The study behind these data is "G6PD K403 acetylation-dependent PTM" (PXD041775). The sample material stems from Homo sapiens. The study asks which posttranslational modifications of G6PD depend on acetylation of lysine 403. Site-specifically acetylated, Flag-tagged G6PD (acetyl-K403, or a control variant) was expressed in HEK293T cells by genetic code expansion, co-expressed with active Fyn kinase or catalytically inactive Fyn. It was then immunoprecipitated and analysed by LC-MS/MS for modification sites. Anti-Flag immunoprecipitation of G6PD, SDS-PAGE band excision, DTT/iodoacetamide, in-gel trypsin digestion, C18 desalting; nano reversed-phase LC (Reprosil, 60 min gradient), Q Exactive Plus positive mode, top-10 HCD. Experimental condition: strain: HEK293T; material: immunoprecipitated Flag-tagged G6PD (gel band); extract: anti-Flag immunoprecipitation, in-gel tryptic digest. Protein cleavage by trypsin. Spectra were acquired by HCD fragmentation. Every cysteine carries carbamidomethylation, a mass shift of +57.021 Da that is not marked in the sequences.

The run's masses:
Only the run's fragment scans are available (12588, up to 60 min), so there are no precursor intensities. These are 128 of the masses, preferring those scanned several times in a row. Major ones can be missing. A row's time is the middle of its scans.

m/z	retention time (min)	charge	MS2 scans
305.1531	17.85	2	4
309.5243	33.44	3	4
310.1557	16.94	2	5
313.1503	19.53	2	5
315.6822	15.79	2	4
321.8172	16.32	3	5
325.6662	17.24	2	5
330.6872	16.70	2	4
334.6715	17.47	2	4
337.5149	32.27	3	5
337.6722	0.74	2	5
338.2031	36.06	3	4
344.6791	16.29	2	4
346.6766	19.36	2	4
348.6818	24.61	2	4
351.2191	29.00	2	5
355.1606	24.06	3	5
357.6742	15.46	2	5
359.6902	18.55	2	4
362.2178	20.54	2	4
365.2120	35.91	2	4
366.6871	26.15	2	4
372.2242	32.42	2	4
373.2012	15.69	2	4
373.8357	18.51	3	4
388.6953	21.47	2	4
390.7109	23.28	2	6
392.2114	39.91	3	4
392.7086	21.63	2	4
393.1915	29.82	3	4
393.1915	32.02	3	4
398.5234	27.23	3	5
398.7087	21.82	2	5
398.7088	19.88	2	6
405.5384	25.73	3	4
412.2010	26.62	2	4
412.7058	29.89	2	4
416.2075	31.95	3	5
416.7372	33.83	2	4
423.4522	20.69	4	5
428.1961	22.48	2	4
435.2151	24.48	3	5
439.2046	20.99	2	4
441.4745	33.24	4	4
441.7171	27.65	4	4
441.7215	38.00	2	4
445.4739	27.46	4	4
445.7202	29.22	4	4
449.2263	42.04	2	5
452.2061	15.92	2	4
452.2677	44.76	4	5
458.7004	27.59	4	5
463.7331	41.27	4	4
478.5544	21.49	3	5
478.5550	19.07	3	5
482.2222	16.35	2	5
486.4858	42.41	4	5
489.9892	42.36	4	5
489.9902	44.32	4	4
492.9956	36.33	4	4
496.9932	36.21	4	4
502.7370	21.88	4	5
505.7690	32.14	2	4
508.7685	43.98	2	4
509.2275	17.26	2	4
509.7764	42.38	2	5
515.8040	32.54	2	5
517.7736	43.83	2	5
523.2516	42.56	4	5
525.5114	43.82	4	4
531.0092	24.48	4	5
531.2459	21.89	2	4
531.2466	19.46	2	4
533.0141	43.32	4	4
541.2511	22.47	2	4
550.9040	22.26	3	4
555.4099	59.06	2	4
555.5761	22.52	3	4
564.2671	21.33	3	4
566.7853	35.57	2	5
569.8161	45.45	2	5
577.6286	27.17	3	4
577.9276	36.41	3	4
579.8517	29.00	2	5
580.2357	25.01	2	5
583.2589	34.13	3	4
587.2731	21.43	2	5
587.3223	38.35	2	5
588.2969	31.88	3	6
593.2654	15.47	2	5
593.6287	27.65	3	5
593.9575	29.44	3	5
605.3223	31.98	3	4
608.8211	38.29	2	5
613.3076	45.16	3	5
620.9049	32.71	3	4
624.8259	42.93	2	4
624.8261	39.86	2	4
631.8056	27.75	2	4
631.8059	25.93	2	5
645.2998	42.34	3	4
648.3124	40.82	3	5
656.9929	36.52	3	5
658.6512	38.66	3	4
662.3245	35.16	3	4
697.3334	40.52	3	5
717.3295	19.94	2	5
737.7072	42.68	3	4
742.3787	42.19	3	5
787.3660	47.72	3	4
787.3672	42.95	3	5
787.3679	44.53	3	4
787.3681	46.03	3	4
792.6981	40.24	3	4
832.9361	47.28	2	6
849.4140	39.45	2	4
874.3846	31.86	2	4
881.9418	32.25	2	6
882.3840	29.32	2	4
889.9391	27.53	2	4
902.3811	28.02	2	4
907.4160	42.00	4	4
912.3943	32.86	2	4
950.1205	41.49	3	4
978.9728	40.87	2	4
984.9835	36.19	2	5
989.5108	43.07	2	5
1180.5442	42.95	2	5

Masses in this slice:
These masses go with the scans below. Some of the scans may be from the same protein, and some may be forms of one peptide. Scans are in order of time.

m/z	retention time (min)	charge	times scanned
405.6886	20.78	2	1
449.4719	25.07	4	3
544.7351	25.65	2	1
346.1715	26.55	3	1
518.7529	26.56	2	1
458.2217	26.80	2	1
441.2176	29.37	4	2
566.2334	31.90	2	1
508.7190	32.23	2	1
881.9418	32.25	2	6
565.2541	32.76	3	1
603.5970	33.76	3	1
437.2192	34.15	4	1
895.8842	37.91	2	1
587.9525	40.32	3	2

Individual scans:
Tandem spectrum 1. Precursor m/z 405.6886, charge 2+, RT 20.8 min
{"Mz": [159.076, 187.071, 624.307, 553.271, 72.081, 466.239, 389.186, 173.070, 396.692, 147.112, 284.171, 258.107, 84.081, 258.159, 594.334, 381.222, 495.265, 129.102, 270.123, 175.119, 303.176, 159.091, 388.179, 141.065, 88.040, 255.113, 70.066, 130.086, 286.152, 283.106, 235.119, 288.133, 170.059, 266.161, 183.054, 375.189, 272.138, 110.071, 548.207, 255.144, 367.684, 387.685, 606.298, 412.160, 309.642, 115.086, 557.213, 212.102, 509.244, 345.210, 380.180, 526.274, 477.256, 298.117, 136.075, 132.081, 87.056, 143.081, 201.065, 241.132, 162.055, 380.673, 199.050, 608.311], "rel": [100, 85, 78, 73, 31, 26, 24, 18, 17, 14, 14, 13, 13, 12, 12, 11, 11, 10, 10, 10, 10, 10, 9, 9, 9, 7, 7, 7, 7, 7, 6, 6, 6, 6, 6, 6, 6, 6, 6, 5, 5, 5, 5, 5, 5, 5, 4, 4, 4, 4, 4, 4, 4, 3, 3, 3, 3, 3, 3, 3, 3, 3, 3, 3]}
Rank 1: DAASYQR
Confidence: confident, 98%
Other possibilities: nothing close
Identified fragments:
y1	175.119
y2	303.176
y3	466.239
y4	553.271
y5	624.307
b2	187.071
b3	258.107
y2-17	286.152
y5-18	606.298
a1	88.040
a2	159.076
internal AA-28	115.086
internal AA	143.081
immonium Y	136.075

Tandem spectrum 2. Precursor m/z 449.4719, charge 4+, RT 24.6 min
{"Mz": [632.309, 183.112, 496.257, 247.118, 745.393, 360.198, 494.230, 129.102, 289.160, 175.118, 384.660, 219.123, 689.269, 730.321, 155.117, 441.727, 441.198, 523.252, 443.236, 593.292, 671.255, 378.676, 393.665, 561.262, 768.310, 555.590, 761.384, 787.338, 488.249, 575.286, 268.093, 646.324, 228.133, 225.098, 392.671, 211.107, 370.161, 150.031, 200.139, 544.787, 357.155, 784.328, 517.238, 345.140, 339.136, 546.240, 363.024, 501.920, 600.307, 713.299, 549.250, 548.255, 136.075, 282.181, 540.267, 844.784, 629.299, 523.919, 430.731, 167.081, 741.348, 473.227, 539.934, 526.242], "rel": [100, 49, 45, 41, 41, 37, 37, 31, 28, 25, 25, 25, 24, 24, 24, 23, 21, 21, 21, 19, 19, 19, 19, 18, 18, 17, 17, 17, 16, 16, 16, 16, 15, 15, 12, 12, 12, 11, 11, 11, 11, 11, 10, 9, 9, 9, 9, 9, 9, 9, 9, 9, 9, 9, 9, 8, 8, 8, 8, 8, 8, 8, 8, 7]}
Rank 1: LNSHM(ox)NALH(ox)LGSQANR
Confidence: possible, 60%
Other possibilities: something else (possible, 40%)
Identified fragments:
y1	175.118
y2	289.160
y3	360.198
y5	575.286
y6	632.309
y7	745.393
y14^3+	523.252
y15^3+	561.262
b2	228.133
b6	713.299
b6^2+	357.155
b7^2+	392.671
b2-17	211.107
a2	200.139

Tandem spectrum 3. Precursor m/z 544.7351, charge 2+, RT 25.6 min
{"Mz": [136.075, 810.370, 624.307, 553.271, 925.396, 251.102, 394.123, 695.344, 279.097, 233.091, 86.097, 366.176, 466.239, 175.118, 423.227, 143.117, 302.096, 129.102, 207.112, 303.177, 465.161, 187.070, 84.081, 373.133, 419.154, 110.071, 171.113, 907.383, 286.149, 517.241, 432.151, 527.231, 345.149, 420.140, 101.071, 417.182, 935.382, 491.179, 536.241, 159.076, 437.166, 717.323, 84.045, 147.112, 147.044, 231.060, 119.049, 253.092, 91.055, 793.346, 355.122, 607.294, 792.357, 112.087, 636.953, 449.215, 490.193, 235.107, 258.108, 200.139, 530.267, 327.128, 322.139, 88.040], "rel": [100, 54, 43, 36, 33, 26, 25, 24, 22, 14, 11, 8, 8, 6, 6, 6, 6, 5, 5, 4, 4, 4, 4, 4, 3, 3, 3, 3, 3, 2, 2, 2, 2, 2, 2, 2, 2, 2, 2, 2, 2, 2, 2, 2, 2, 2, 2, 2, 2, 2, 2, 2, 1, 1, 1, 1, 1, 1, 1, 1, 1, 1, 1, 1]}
Relative to scan 1, the neutral mass is about 278.09 Da heavier. Recurring here: that scan's y1, y2, y3, y4 and y5. Shifted by that mass: scan 1's b2 to 465.161 (b4 here).
Rank 1: YDDAASYQR
Confidence: confident, 99%
Other possibilities: nothing close
Identified fragments:
y1	175.118
y2	303.177
y3	466.239
y4	553.271
y5	624.307
y6	695.344
y7	810.370
y8	925.396
b2	279.097
b3	394.123
b4	465.161
y2-17	286.149
y3-17	449.215
y4-17	536.241
y7-18	792.357
y7-17	793.346
y8-18	907.383
a2	251.102
a4	437.166
internal AS	159.076
internal DA	187.070
internal DD	231.060
internal DAA	258.108
internal DDA	302.096
internal ASY	322.139
internal DDAA	373.133
immonium Q-17	84.045
immonium D	88.040
immonium Q	101.071
immonium R-17	112.087
immonium Y	136.075

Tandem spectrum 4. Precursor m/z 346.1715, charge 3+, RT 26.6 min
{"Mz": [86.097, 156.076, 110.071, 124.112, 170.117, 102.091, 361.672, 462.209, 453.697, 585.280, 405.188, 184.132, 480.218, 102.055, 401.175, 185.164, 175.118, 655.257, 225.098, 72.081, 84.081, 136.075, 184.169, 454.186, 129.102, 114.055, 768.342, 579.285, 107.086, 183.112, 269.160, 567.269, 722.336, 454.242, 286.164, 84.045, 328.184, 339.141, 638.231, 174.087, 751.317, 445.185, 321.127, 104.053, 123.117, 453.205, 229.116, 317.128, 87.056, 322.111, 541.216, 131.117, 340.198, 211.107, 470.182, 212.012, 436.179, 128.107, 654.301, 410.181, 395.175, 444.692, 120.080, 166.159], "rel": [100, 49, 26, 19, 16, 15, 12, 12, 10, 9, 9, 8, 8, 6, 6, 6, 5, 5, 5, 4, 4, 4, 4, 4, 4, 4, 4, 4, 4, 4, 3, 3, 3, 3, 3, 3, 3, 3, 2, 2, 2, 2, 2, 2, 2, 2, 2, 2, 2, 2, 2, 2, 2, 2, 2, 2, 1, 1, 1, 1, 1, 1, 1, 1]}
Rank 1: LNSHMNALH
Confidence: confident, 99%
Other possibilities: nothing close
Identified fragments:
y1	156.076
y2	269.160
y3	340.198
y4	454.242
y5	585.280
y6	722.336
y6^2+	361.672
y7^2+	405.188
y8^2+	462.209
b7	768.342
y8-18^2+	453.205
y8-17^2+	453.697
b2-17	211.107
b7-17	751.317
internal SH	225.098
internal MNA	317.128
internal NSH-18	321.127
internal NSH	339.141
internal HMNA	454.186
internal NSHM	470.182
immonium L/I	86.097
immonium N	87.056
immonium M	104.053
immonium H	110.071

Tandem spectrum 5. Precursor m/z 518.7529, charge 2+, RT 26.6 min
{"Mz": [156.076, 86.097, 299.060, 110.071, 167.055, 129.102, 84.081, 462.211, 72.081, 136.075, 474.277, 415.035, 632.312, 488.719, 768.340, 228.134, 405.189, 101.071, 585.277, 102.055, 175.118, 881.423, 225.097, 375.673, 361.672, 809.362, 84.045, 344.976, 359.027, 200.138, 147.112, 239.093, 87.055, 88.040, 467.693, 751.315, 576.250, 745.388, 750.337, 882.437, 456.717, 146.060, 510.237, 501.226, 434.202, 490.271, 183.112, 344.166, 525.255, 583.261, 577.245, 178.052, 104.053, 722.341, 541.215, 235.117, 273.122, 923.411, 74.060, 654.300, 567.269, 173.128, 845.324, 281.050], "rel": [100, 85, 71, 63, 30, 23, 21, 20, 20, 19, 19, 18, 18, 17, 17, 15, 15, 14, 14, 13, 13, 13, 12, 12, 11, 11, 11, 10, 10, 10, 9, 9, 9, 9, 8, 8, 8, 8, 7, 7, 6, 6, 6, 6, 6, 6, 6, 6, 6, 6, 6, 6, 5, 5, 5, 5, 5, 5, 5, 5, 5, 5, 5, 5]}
The same neutral mass as scan 4, in a different charge state and at about the same time. Recurring here: that scan's b7, y1, y5, y6, y6^2+, y7^2+ and y8^2+.
Rank 1: LNSHMNALH
Confidence: confident, 99%
Other possibilities: nothing close
Identified fragments:
y1	156.076
y5	585.277
y6	722.341
y6^2+	361.672
y7	809.362
y7^2+	405.189
y8	923.411
y8^2+	462.211
b2	228.134
b5	583.261
b7	768.340
b8	881.423
b7-18	750.337
b7-17	751.315
b7-18^2+	375.673
a2	200.138
p-17^2+	510.237
internal SH	225.097
immonium L/I	86.097
immonium N	87.055
immonium M	104.053
immonium H	110.071

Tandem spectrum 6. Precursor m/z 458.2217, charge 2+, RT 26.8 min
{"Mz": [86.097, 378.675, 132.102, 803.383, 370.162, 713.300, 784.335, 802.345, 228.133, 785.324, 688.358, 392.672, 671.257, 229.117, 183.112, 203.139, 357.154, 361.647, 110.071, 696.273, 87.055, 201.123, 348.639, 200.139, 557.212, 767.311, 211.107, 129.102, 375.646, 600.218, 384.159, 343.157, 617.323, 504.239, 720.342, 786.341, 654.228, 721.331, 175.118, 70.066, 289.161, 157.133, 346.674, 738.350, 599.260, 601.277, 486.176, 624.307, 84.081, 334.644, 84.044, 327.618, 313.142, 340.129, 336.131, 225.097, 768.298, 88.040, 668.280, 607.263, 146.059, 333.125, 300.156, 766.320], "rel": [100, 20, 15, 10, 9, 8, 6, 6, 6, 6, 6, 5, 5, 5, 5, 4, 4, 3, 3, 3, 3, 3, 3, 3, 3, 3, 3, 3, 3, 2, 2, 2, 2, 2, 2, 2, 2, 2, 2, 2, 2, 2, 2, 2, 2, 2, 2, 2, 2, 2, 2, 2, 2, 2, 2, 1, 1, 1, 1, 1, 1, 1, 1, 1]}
Against scan 5, this peptide measures about 121.06 Da lighter. The peaks in common include that scan's b2. Shifted by that mass: that scan's y6 to 601.277 (y5 here), y8 to 802.345 (y7 here).
Rank 1: LNSHM(ox)NAL
Confidence: probable, 85%
Other possibilities: LNSH(ox)MNAL (unlikely, 10%)
These differ only in where the modification sits.
Identified fragments (top candidate):
y1	132.102
y2	203.139
y5	601.277
y7	802.345
b2	228.133
b5	599.260
b6	713.300
b6^2+	357.154
b7	784.335
b7^2+	392.672
y3-17	300.156
y6-64	624.307
y7-64	738.350
y7-17	785.324
b2-17	211.107
b6-17	696.273
b6-17^2+	348.639
b7-64	720.342
b7-18	766.320
b7-17	767.311
b7-17^2+	384.159
a2	200.139
internal SH	225.097
internal NSHM(ox)	486.176
immonium L/I	86.097
immonium N	87.055
immonium H	110.071

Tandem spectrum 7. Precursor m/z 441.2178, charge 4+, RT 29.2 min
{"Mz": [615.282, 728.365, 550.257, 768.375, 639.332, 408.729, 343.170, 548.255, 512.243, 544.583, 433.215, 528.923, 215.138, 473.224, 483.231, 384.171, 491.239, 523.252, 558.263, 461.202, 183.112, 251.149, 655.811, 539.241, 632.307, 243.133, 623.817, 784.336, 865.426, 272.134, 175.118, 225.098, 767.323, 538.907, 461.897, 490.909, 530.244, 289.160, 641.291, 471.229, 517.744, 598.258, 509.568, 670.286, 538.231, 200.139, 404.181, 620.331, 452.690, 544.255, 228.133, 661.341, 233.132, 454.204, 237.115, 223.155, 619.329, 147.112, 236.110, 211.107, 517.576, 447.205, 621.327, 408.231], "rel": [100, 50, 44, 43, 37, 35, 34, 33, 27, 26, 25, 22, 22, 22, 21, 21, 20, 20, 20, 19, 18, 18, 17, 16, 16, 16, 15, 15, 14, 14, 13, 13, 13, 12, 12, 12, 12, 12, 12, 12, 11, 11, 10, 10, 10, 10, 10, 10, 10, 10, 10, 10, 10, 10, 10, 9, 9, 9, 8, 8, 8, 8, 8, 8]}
Rank 1: unidentified

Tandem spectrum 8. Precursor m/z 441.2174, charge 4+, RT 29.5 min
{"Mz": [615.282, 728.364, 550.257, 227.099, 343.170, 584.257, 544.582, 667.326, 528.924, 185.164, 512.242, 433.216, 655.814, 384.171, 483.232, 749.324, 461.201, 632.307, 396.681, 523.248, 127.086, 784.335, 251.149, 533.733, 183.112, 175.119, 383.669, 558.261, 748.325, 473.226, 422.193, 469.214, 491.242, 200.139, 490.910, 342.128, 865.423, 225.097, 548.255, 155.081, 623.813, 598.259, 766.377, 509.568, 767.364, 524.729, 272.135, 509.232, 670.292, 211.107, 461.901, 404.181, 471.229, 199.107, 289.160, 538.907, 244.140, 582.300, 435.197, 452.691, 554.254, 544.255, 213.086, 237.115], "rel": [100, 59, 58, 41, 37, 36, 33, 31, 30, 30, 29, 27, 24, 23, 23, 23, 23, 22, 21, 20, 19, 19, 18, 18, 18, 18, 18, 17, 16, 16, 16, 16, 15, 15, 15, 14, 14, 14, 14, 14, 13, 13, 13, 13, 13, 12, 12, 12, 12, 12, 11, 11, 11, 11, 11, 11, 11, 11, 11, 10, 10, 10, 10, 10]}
Rank 1: unidentified

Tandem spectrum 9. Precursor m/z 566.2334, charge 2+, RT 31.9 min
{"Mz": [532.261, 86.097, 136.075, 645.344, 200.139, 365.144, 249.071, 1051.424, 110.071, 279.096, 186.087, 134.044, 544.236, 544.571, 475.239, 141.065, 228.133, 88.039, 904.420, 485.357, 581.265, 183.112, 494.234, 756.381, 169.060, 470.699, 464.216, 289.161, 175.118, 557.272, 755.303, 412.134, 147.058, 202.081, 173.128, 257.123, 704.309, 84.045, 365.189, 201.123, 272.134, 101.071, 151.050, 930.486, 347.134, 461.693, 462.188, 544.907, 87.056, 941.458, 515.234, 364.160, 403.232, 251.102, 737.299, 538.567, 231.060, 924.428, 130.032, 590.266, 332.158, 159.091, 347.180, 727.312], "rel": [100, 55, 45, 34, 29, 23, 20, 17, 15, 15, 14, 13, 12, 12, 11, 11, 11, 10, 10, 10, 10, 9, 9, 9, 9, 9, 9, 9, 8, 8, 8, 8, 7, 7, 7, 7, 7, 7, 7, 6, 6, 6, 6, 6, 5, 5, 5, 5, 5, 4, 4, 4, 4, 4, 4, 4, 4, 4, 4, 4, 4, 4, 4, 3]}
Rank 1: NSYVAGQYDD
Confidence: confident, 99%
Other possibilities: nothing close
Identified fragments:
y1	134.044
y2	249.071
y3	412.134
b2	202.081
b3	365.144
b4	464.216
y2-18	231.060
b3-18	347.134
a1	87.056
immonium Q-17	84.045
immonium D	88.039
immonium Q	101.071
immonium Y	136.075

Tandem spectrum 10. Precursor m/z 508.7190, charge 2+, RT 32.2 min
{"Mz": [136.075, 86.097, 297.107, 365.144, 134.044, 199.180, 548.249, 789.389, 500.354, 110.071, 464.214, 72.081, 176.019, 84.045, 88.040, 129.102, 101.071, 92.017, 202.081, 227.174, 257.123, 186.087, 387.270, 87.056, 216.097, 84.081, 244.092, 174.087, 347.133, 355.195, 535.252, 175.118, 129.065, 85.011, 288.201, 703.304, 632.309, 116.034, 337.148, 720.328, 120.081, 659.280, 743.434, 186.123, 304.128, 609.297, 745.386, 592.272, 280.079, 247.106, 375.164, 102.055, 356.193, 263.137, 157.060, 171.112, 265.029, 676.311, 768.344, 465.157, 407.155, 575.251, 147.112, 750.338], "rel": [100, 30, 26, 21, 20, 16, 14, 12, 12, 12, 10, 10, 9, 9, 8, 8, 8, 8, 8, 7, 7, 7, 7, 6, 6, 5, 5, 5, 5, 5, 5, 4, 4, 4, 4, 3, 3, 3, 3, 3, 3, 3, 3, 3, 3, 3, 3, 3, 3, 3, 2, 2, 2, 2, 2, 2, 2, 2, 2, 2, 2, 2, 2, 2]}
Against scan 9, the neutral mass is about 115.03 Da lighter. The peaks in common include that scan's b2, b3, b4 and y1. Moved by the same mass: that scan's y3 to 297.107 (y2 here).
Rank 1: NSYVAGQYD
Confidence: confident, 99%
Other possibilities: nothing close
Identified fragments:
y1	134.044
y2	297.107
b2	202.081
b3	365.144
b4	464.214
b5	535.252
b6	592.272
b7	720.328
y1-18	116.034
y3-18	407.155
y4-17	465.157
b3-18	347.133
b7-17	703.304
a1	87.056
a2	174.087
a3	337.148
internal AG	129.065
internal VA	171.112
internal GQ	186.087
internal AGQ	257.123
internal YV	263.137
internal VAGQ	356.193
immonium V	72.081
immonium Q-17	84.045
immonium D	88.040
immonium Q	101.071
immonium Y	136.075

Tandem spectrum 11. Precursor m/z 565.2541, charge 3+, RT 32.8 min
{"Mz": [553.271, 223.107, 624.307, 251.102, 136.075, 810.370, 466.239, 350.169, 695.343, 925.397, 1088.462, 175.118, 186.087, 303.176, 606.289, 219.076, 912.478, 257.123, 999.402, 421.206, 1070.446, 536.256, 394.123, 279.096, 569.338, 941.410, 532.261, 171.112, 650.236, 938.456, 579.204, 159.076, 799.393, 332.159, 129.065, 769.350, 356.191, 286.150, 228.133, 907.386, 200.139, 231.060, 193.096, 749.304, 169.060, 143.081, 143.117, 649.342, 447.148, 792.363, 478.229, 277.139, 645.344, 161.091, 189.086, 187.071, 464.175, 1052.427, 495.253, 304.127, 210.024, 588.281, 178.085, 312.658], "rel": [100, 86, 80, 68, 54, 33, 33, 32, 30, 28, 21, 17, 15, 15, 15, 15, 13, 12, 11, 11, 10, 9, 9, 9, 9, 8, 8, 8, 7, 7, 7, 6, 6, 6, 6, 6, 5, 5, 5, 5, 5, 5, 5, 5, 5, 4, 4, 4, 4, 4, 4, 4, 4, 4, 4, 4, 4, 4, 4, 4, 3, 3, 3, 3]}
Relative to scan 3, the neutral mass is about 605.28 Da heavier. Shared peaks include scan 3's y1, y2, y3, y4, y5, y6, y7 and y8. Shifted by that mass: that scan's b3 to 999.402 (b9 here), b4 to 1070.446 (b10 here).
Rank 1: SYVAGQYDDAASYQR
Confidence: confident, 99%
Other possibilities: nothing close
Identified fragments:
y1	175.118
y2	303.176
y3	466.239
y4	553.271
y4^2+	277.139
y5	624.307
y5^2+	312.658
y6	695.343
y7	810.370
y8	925.397
y9	1088.462
b2	251.102
b3	350.169
b4	421.206
b5	478.229
b6	606.289
b7	769.350
b9	999.402
b10	1070.446
y2-17	286.150
y7-18	792.363
y8-18	907.386
b3-18	332.159
b6-18	588.281
b10-18	1052.427
a2	223.107
internal AG	129.065
internal AA	143.081
internal VA-28	143.117
internal AS	159.076
internal VA	171.112
internal GQ	186.087
internal DA	187.071
internal VAG	228.133
internal DD	231.060
internal AGQ	257.123
internal YD	279.096
internal VAGQ	356.191
internal YDD	394.123
internal GQYD	464.175
immonium Y	136.075

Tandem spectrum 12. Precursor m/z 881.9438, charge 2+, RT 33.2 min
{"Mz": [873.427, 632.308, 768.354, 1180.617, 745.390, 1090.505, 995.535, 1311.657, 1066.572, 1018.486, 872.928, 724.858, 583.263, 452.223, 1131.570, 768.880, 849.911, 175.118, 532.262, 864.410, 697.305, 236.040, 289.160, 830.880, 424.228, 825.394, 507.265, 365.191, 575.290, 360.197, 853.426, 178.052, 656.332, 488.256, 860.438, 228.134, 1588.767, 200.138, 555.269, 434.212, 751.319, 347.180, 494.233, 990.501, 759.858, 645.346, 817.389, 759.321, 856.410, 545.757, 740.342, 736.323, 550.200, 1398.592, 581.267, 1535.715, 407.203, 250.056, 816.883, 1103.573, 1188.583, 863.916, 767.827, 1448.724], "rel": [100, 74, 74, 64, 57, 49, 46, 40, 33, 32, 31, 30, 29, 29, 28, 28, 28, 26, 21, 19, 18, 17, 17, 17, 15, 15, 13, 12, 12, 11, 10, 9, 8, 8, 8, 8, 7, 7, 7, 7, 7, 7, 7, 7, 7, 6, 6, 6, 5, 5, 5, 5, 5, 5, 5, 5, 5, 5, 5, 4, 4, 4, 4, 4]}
Compared with scan 4, the neutral mass is about 726.38 Da heavier. Recurring here: that scan's b7. Shifted by that mass: that scan's y2 to 995.535 (y9 here), y3 to 1066.572 (y10 here), y4 to 1180.617 (y11 here), y5 to 1311.657 (y12 here), y6 to 1448.724 (y13 here).
Rank 1: LNSHMNALHLGSQANR
Confidence: confident, 99%
Other possibilities: nothing close
Identified fragments:
y1	175.118
y2	289.160
y3	360.197
y4	488.256
y5	575.290
y6	632.308
y7	745.390
y9	995.535
y10	1066.572
y11	1180.617
y12	1311.657
y12^2+	656.332
y13	1448.724
y13^2+	724.858
y15^2+	825.394
b2	228.134
b4	452.223
b5	583.263
b6	697.305
b7	768.354
b9	1018.486
b10	1131.570
b11	1188.583
b15	1588.767
y14-17^2+	759.858
y15-17^2+	816.883
b4-18	434.212
b7-17	751.319
b8-17	864.410
a2	200.138
a4	424.228
a5	555.269
a10	1103.573
p-18^2+	872.928
p-17^2+	873.427
y15-17^2+ M+1	817.389

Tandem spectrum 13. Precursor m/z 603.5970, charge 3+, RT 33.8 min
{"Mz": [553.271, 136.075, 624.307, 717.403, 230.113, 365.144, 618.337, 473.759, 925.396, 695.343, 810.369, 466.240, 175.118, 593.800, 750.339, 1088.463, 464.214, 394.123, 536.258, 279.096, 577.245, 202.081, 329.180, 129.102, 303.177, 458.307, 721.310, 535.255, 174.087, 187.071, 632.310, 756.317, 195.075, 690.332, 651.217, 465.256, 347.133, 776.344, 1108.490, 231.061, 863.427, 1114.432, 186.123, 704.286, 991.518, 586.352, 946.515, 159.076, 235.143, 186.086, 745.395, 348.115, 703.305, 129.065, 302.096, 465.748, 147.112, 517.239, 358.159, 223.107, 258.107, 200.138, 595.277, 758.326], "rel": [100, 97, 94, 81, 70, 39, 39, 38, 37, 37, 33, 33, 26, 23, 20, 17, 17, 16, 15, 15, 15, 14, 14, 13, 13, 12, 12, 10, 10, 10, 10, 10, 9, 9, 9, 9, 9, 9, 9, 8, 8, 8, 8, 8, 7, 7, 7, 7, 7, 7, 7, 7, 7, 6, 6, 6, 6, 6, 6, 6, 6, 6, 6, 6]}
Relative to scan 11, the neutral mass is about 115.03 Da heavier. Recurring here: scan 11's y2, y3, y4, y5, y6, y7, y8 and y9. Moved by the same mass: scan 11's b6 to 721.310 (b7 here), b9 to 1114.432 (b10 here).
Rank 1: NSYVAGQ(deam)YDDAASYQR
Confidence: probable, 95%
Other possibilities: nothing close
Identified fragments:
y1	175.118
y2	303.177
y3	466.240
y4	553.271
y5	624.307
y6	695.343
y7	810.369
y8	925.396
y9	1088.463
b2	202.081
b3	365.144
b4	464.214
b5	535.255
b7	721.310
b10	1114.432
b3-18	347.133
b3-17	348.115
b5-18	517.239
b7-18	703.305
b7-17	704.286
a2	174.087
internal AG	129.065
internal AS	159.076
internal GQ(deam)	187.071
internal AAS	230.113
internal DD	231.061
internal AGQ(deam)	258.107
internal YD	279.096
internal DDA	302.096
internal YDD	394.123
immonium Y	136.075

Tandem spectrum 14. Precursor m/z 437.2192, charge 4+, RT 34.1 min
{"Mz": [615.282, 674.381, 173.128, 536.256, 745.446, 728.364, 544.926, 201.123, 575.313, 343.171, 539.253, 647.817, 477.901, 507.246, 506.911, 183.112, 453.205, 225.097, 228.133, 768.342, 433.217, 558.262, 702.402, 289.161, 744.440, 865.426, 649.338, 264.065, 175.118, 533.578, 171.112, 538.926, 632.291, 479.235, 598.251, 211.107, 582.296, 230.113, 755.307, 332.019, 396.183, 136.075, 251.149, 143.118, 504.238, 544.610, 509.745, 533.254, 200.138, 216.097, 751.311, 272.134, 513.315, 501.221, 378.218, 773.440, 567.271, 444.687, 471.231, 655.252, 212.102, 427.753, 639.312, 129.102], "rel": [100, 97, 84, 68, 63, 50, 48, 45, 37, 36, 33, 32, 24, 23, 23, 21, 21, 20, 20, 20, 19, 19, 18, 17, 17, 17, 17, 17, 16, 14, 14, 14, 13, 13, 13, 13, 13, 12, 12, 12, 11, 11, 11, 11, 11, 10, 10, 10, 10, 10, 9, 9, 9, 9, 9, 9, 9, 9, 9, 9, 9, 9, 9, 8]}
Against scan 12, this peptide measures about 17.03 Da lighter. The peaks in common include scan 12's b2, b7 and y1. Shifted by that mass: that scan's y2 to 272.134, y3 to 343.171, y4 to 471.231, y5 to 558.262, y6 to 615.282.
Rank 1: LNSHMNALHLGSQAN(-nh3)R
Confidence: possible, 55%
Other possibilities: LNSHMNALHLGSQ(-nh3)ANR (unlikely, 10%); something else (unlikely, 35%)
These differ only in where the modification sits.
Identified fragments (top candidate):
y1	175.118
y2	272.134
y3	343.171
y4	471.231
y5	558.262
y6	615.282
y7	728.364
y8	865.426
y8^2+	433.217
y11^2+	582.296
y12^2+	647.817
y13^3+	477.901
y14^3+	506.911
y15^3+	544.926
b2	228.133
b7	768.342
b9^2+	509.745
y6-17	598.251
b2-17	211.107
b7-17	751.311
a2	200.138
y14^3+ M+1	507.246

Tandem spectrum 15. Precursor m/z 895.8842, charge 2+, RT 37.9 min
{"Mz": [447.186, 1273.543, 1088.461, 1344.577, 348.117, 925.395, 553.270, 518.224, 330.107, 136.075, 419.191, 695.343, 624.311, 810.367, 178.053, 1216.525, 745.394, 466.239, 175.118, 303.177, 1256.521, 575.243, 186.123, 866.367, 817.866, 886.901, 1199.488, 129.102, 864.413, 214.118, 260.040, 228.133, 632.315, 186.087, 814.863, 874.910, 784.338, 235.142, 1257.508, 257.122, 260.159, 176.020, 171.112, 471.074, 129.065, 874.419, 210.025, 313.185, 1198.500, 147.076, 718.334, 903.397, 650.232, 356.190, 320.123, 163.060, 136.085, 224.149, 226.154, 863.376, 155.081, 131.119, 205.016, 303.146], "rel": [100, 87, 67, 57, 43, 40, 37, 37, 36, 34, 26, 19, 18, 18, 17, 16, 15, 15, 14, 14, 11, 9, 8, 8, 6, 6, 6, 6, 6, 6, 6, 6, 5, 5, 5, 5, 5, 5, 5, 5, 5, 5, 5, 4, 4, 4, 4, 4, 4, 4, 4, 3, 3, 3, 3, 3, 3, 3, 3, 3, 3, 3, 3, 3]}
Relative to scan 13, this peptide measures about 18.02 Da lighter. Shared peaks include scan 13's y2, y3, y4, y5, y6, y7, y8 and y9.
Rank 1: N(-nh3)SYVAGQYDDAASYQR
Confidence: likely, 70%
Other possibilities: something else (unlikely, 30%)
Identified fragments:
y1	175.118
y2	303.177
y3	466.239
y4	553.270
y5	624.311
y6	695.343
y7	810.367
y8	925.395
y9	1088.461
y10	1216.525
y11	1273.543
y12	1344.577
b3	348.117
b4	447.186
b5	518.224
b6	575.243
b8	866.367
y10-18	1198.500
y10-17	1199.488
y11-17	1256.521
b3-18	330.107
a3	320.123
a4	419.191
internal AG	129.065
internal VA	171.112
internal GQ	186.087
internal VAG	228.133
internal AGQ	257.122
internal VAGQ	356.190
immonium Y	136.075

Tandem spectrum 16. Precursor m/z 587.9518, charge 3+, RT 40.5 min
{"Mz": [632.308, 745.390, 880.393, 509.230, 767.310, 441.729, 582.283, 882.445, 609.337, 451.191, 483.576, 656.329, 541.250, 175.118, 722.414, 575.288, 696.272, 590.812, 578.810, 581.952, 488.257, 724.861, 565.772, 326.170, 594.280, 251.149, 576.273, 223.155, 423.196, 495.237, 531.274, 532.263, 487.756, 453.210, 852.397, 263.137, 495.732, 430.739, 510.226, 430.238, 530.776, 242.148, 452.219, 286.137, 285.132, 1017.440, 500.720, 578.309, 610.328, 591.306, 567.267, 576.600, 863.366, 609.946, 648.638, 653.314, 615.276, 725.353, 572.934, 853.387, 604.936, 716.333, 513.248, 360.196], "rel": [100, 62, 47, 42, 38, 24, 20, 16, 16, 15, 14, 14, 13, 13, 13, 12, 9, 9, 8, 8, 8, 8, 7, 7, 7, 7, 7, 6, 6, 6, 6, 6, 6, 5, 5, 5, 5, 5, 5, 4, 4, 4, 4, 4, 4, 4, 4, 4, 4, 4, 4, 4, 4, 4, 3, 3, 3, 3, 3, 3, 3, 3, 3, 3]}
Rank 1: LN(-nh3)SHM(ox)NALHLGSQANR
Confidence: possible, 40%
Other possibilities: LNSHM(ox)N(-nh3)ALHLGSQANR (unlikely, 30%); something else (unlikely, 30%)
These differ only in where the modification sits.
Identified fragments (top candidate):
y1	175.118
y3	360.196
y4	488.257
y5	575.288
y6	632.308
y7	745.390
y8	882.445
y8^2+	441.729
y11^2+	590.812
b6	696.272
b7	767.310
b8	880.393
b9^2+	509.230
b10^2+	565.772
b11^2+	594.280
y6-17	615.276
b8-17	863.366
b9-17^2+	500.720
a8	852.397
p-18^3+	581.952
internal LH-28	223.155
internal LH	251.149

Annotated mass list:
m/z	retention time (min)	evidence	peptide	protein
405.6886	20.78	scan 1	DAASYQR	G6PD
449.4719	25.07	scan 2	LNSHM(ox)NALH(ox)LGSQANR (uncertain)	G6PD, if the peptide is right
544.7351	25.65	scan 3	YDDAASYQR	G6PD
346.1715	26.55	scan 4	LNSHMNALH	G6PD
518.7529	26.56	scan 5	LNSHMNALH	G6PD
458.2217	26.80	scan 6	LNSHM(ox)NAL (site uncertain)	G6PD
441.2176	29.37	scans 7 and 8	unassigned	-
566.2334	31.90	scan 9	NSYVAGQYDD	G6PD
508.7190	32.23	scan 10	NSYVAGQYD	G6PD
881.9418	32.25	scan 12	LNSHMNALHLGSQANR	G6PD
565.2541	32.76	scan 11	SYVAGQYDDAASYQR	G6PD
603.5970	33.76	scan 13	NSYVAGQ(deam)YDDAASYQR	G6PD
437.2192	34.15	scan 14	LNSHMNALHLGSQAN(-nh3)R (uncertain)	G6PD, if the peptide is right
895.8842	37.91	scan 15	N(-nh3)SYVAGQYDDAASYQR (uncertain)	G6PD, if the peptide is right
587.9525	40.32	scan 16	LN(-nh3)SHM(ox)NALHLGSQANR (only a guess)	G6PD, if the peptide is right

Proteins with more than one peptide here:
- Scans 1, 3, 4, 5, 6, 9, 10, 11, 12 and 13: 9 peptides of Glucose-6-phosphate 1-dehydrogenase (G6PD, P11413). These scans cover residues 105-136 of its 515 residues. Scans 2, 14, 15 and 16 may belong here too.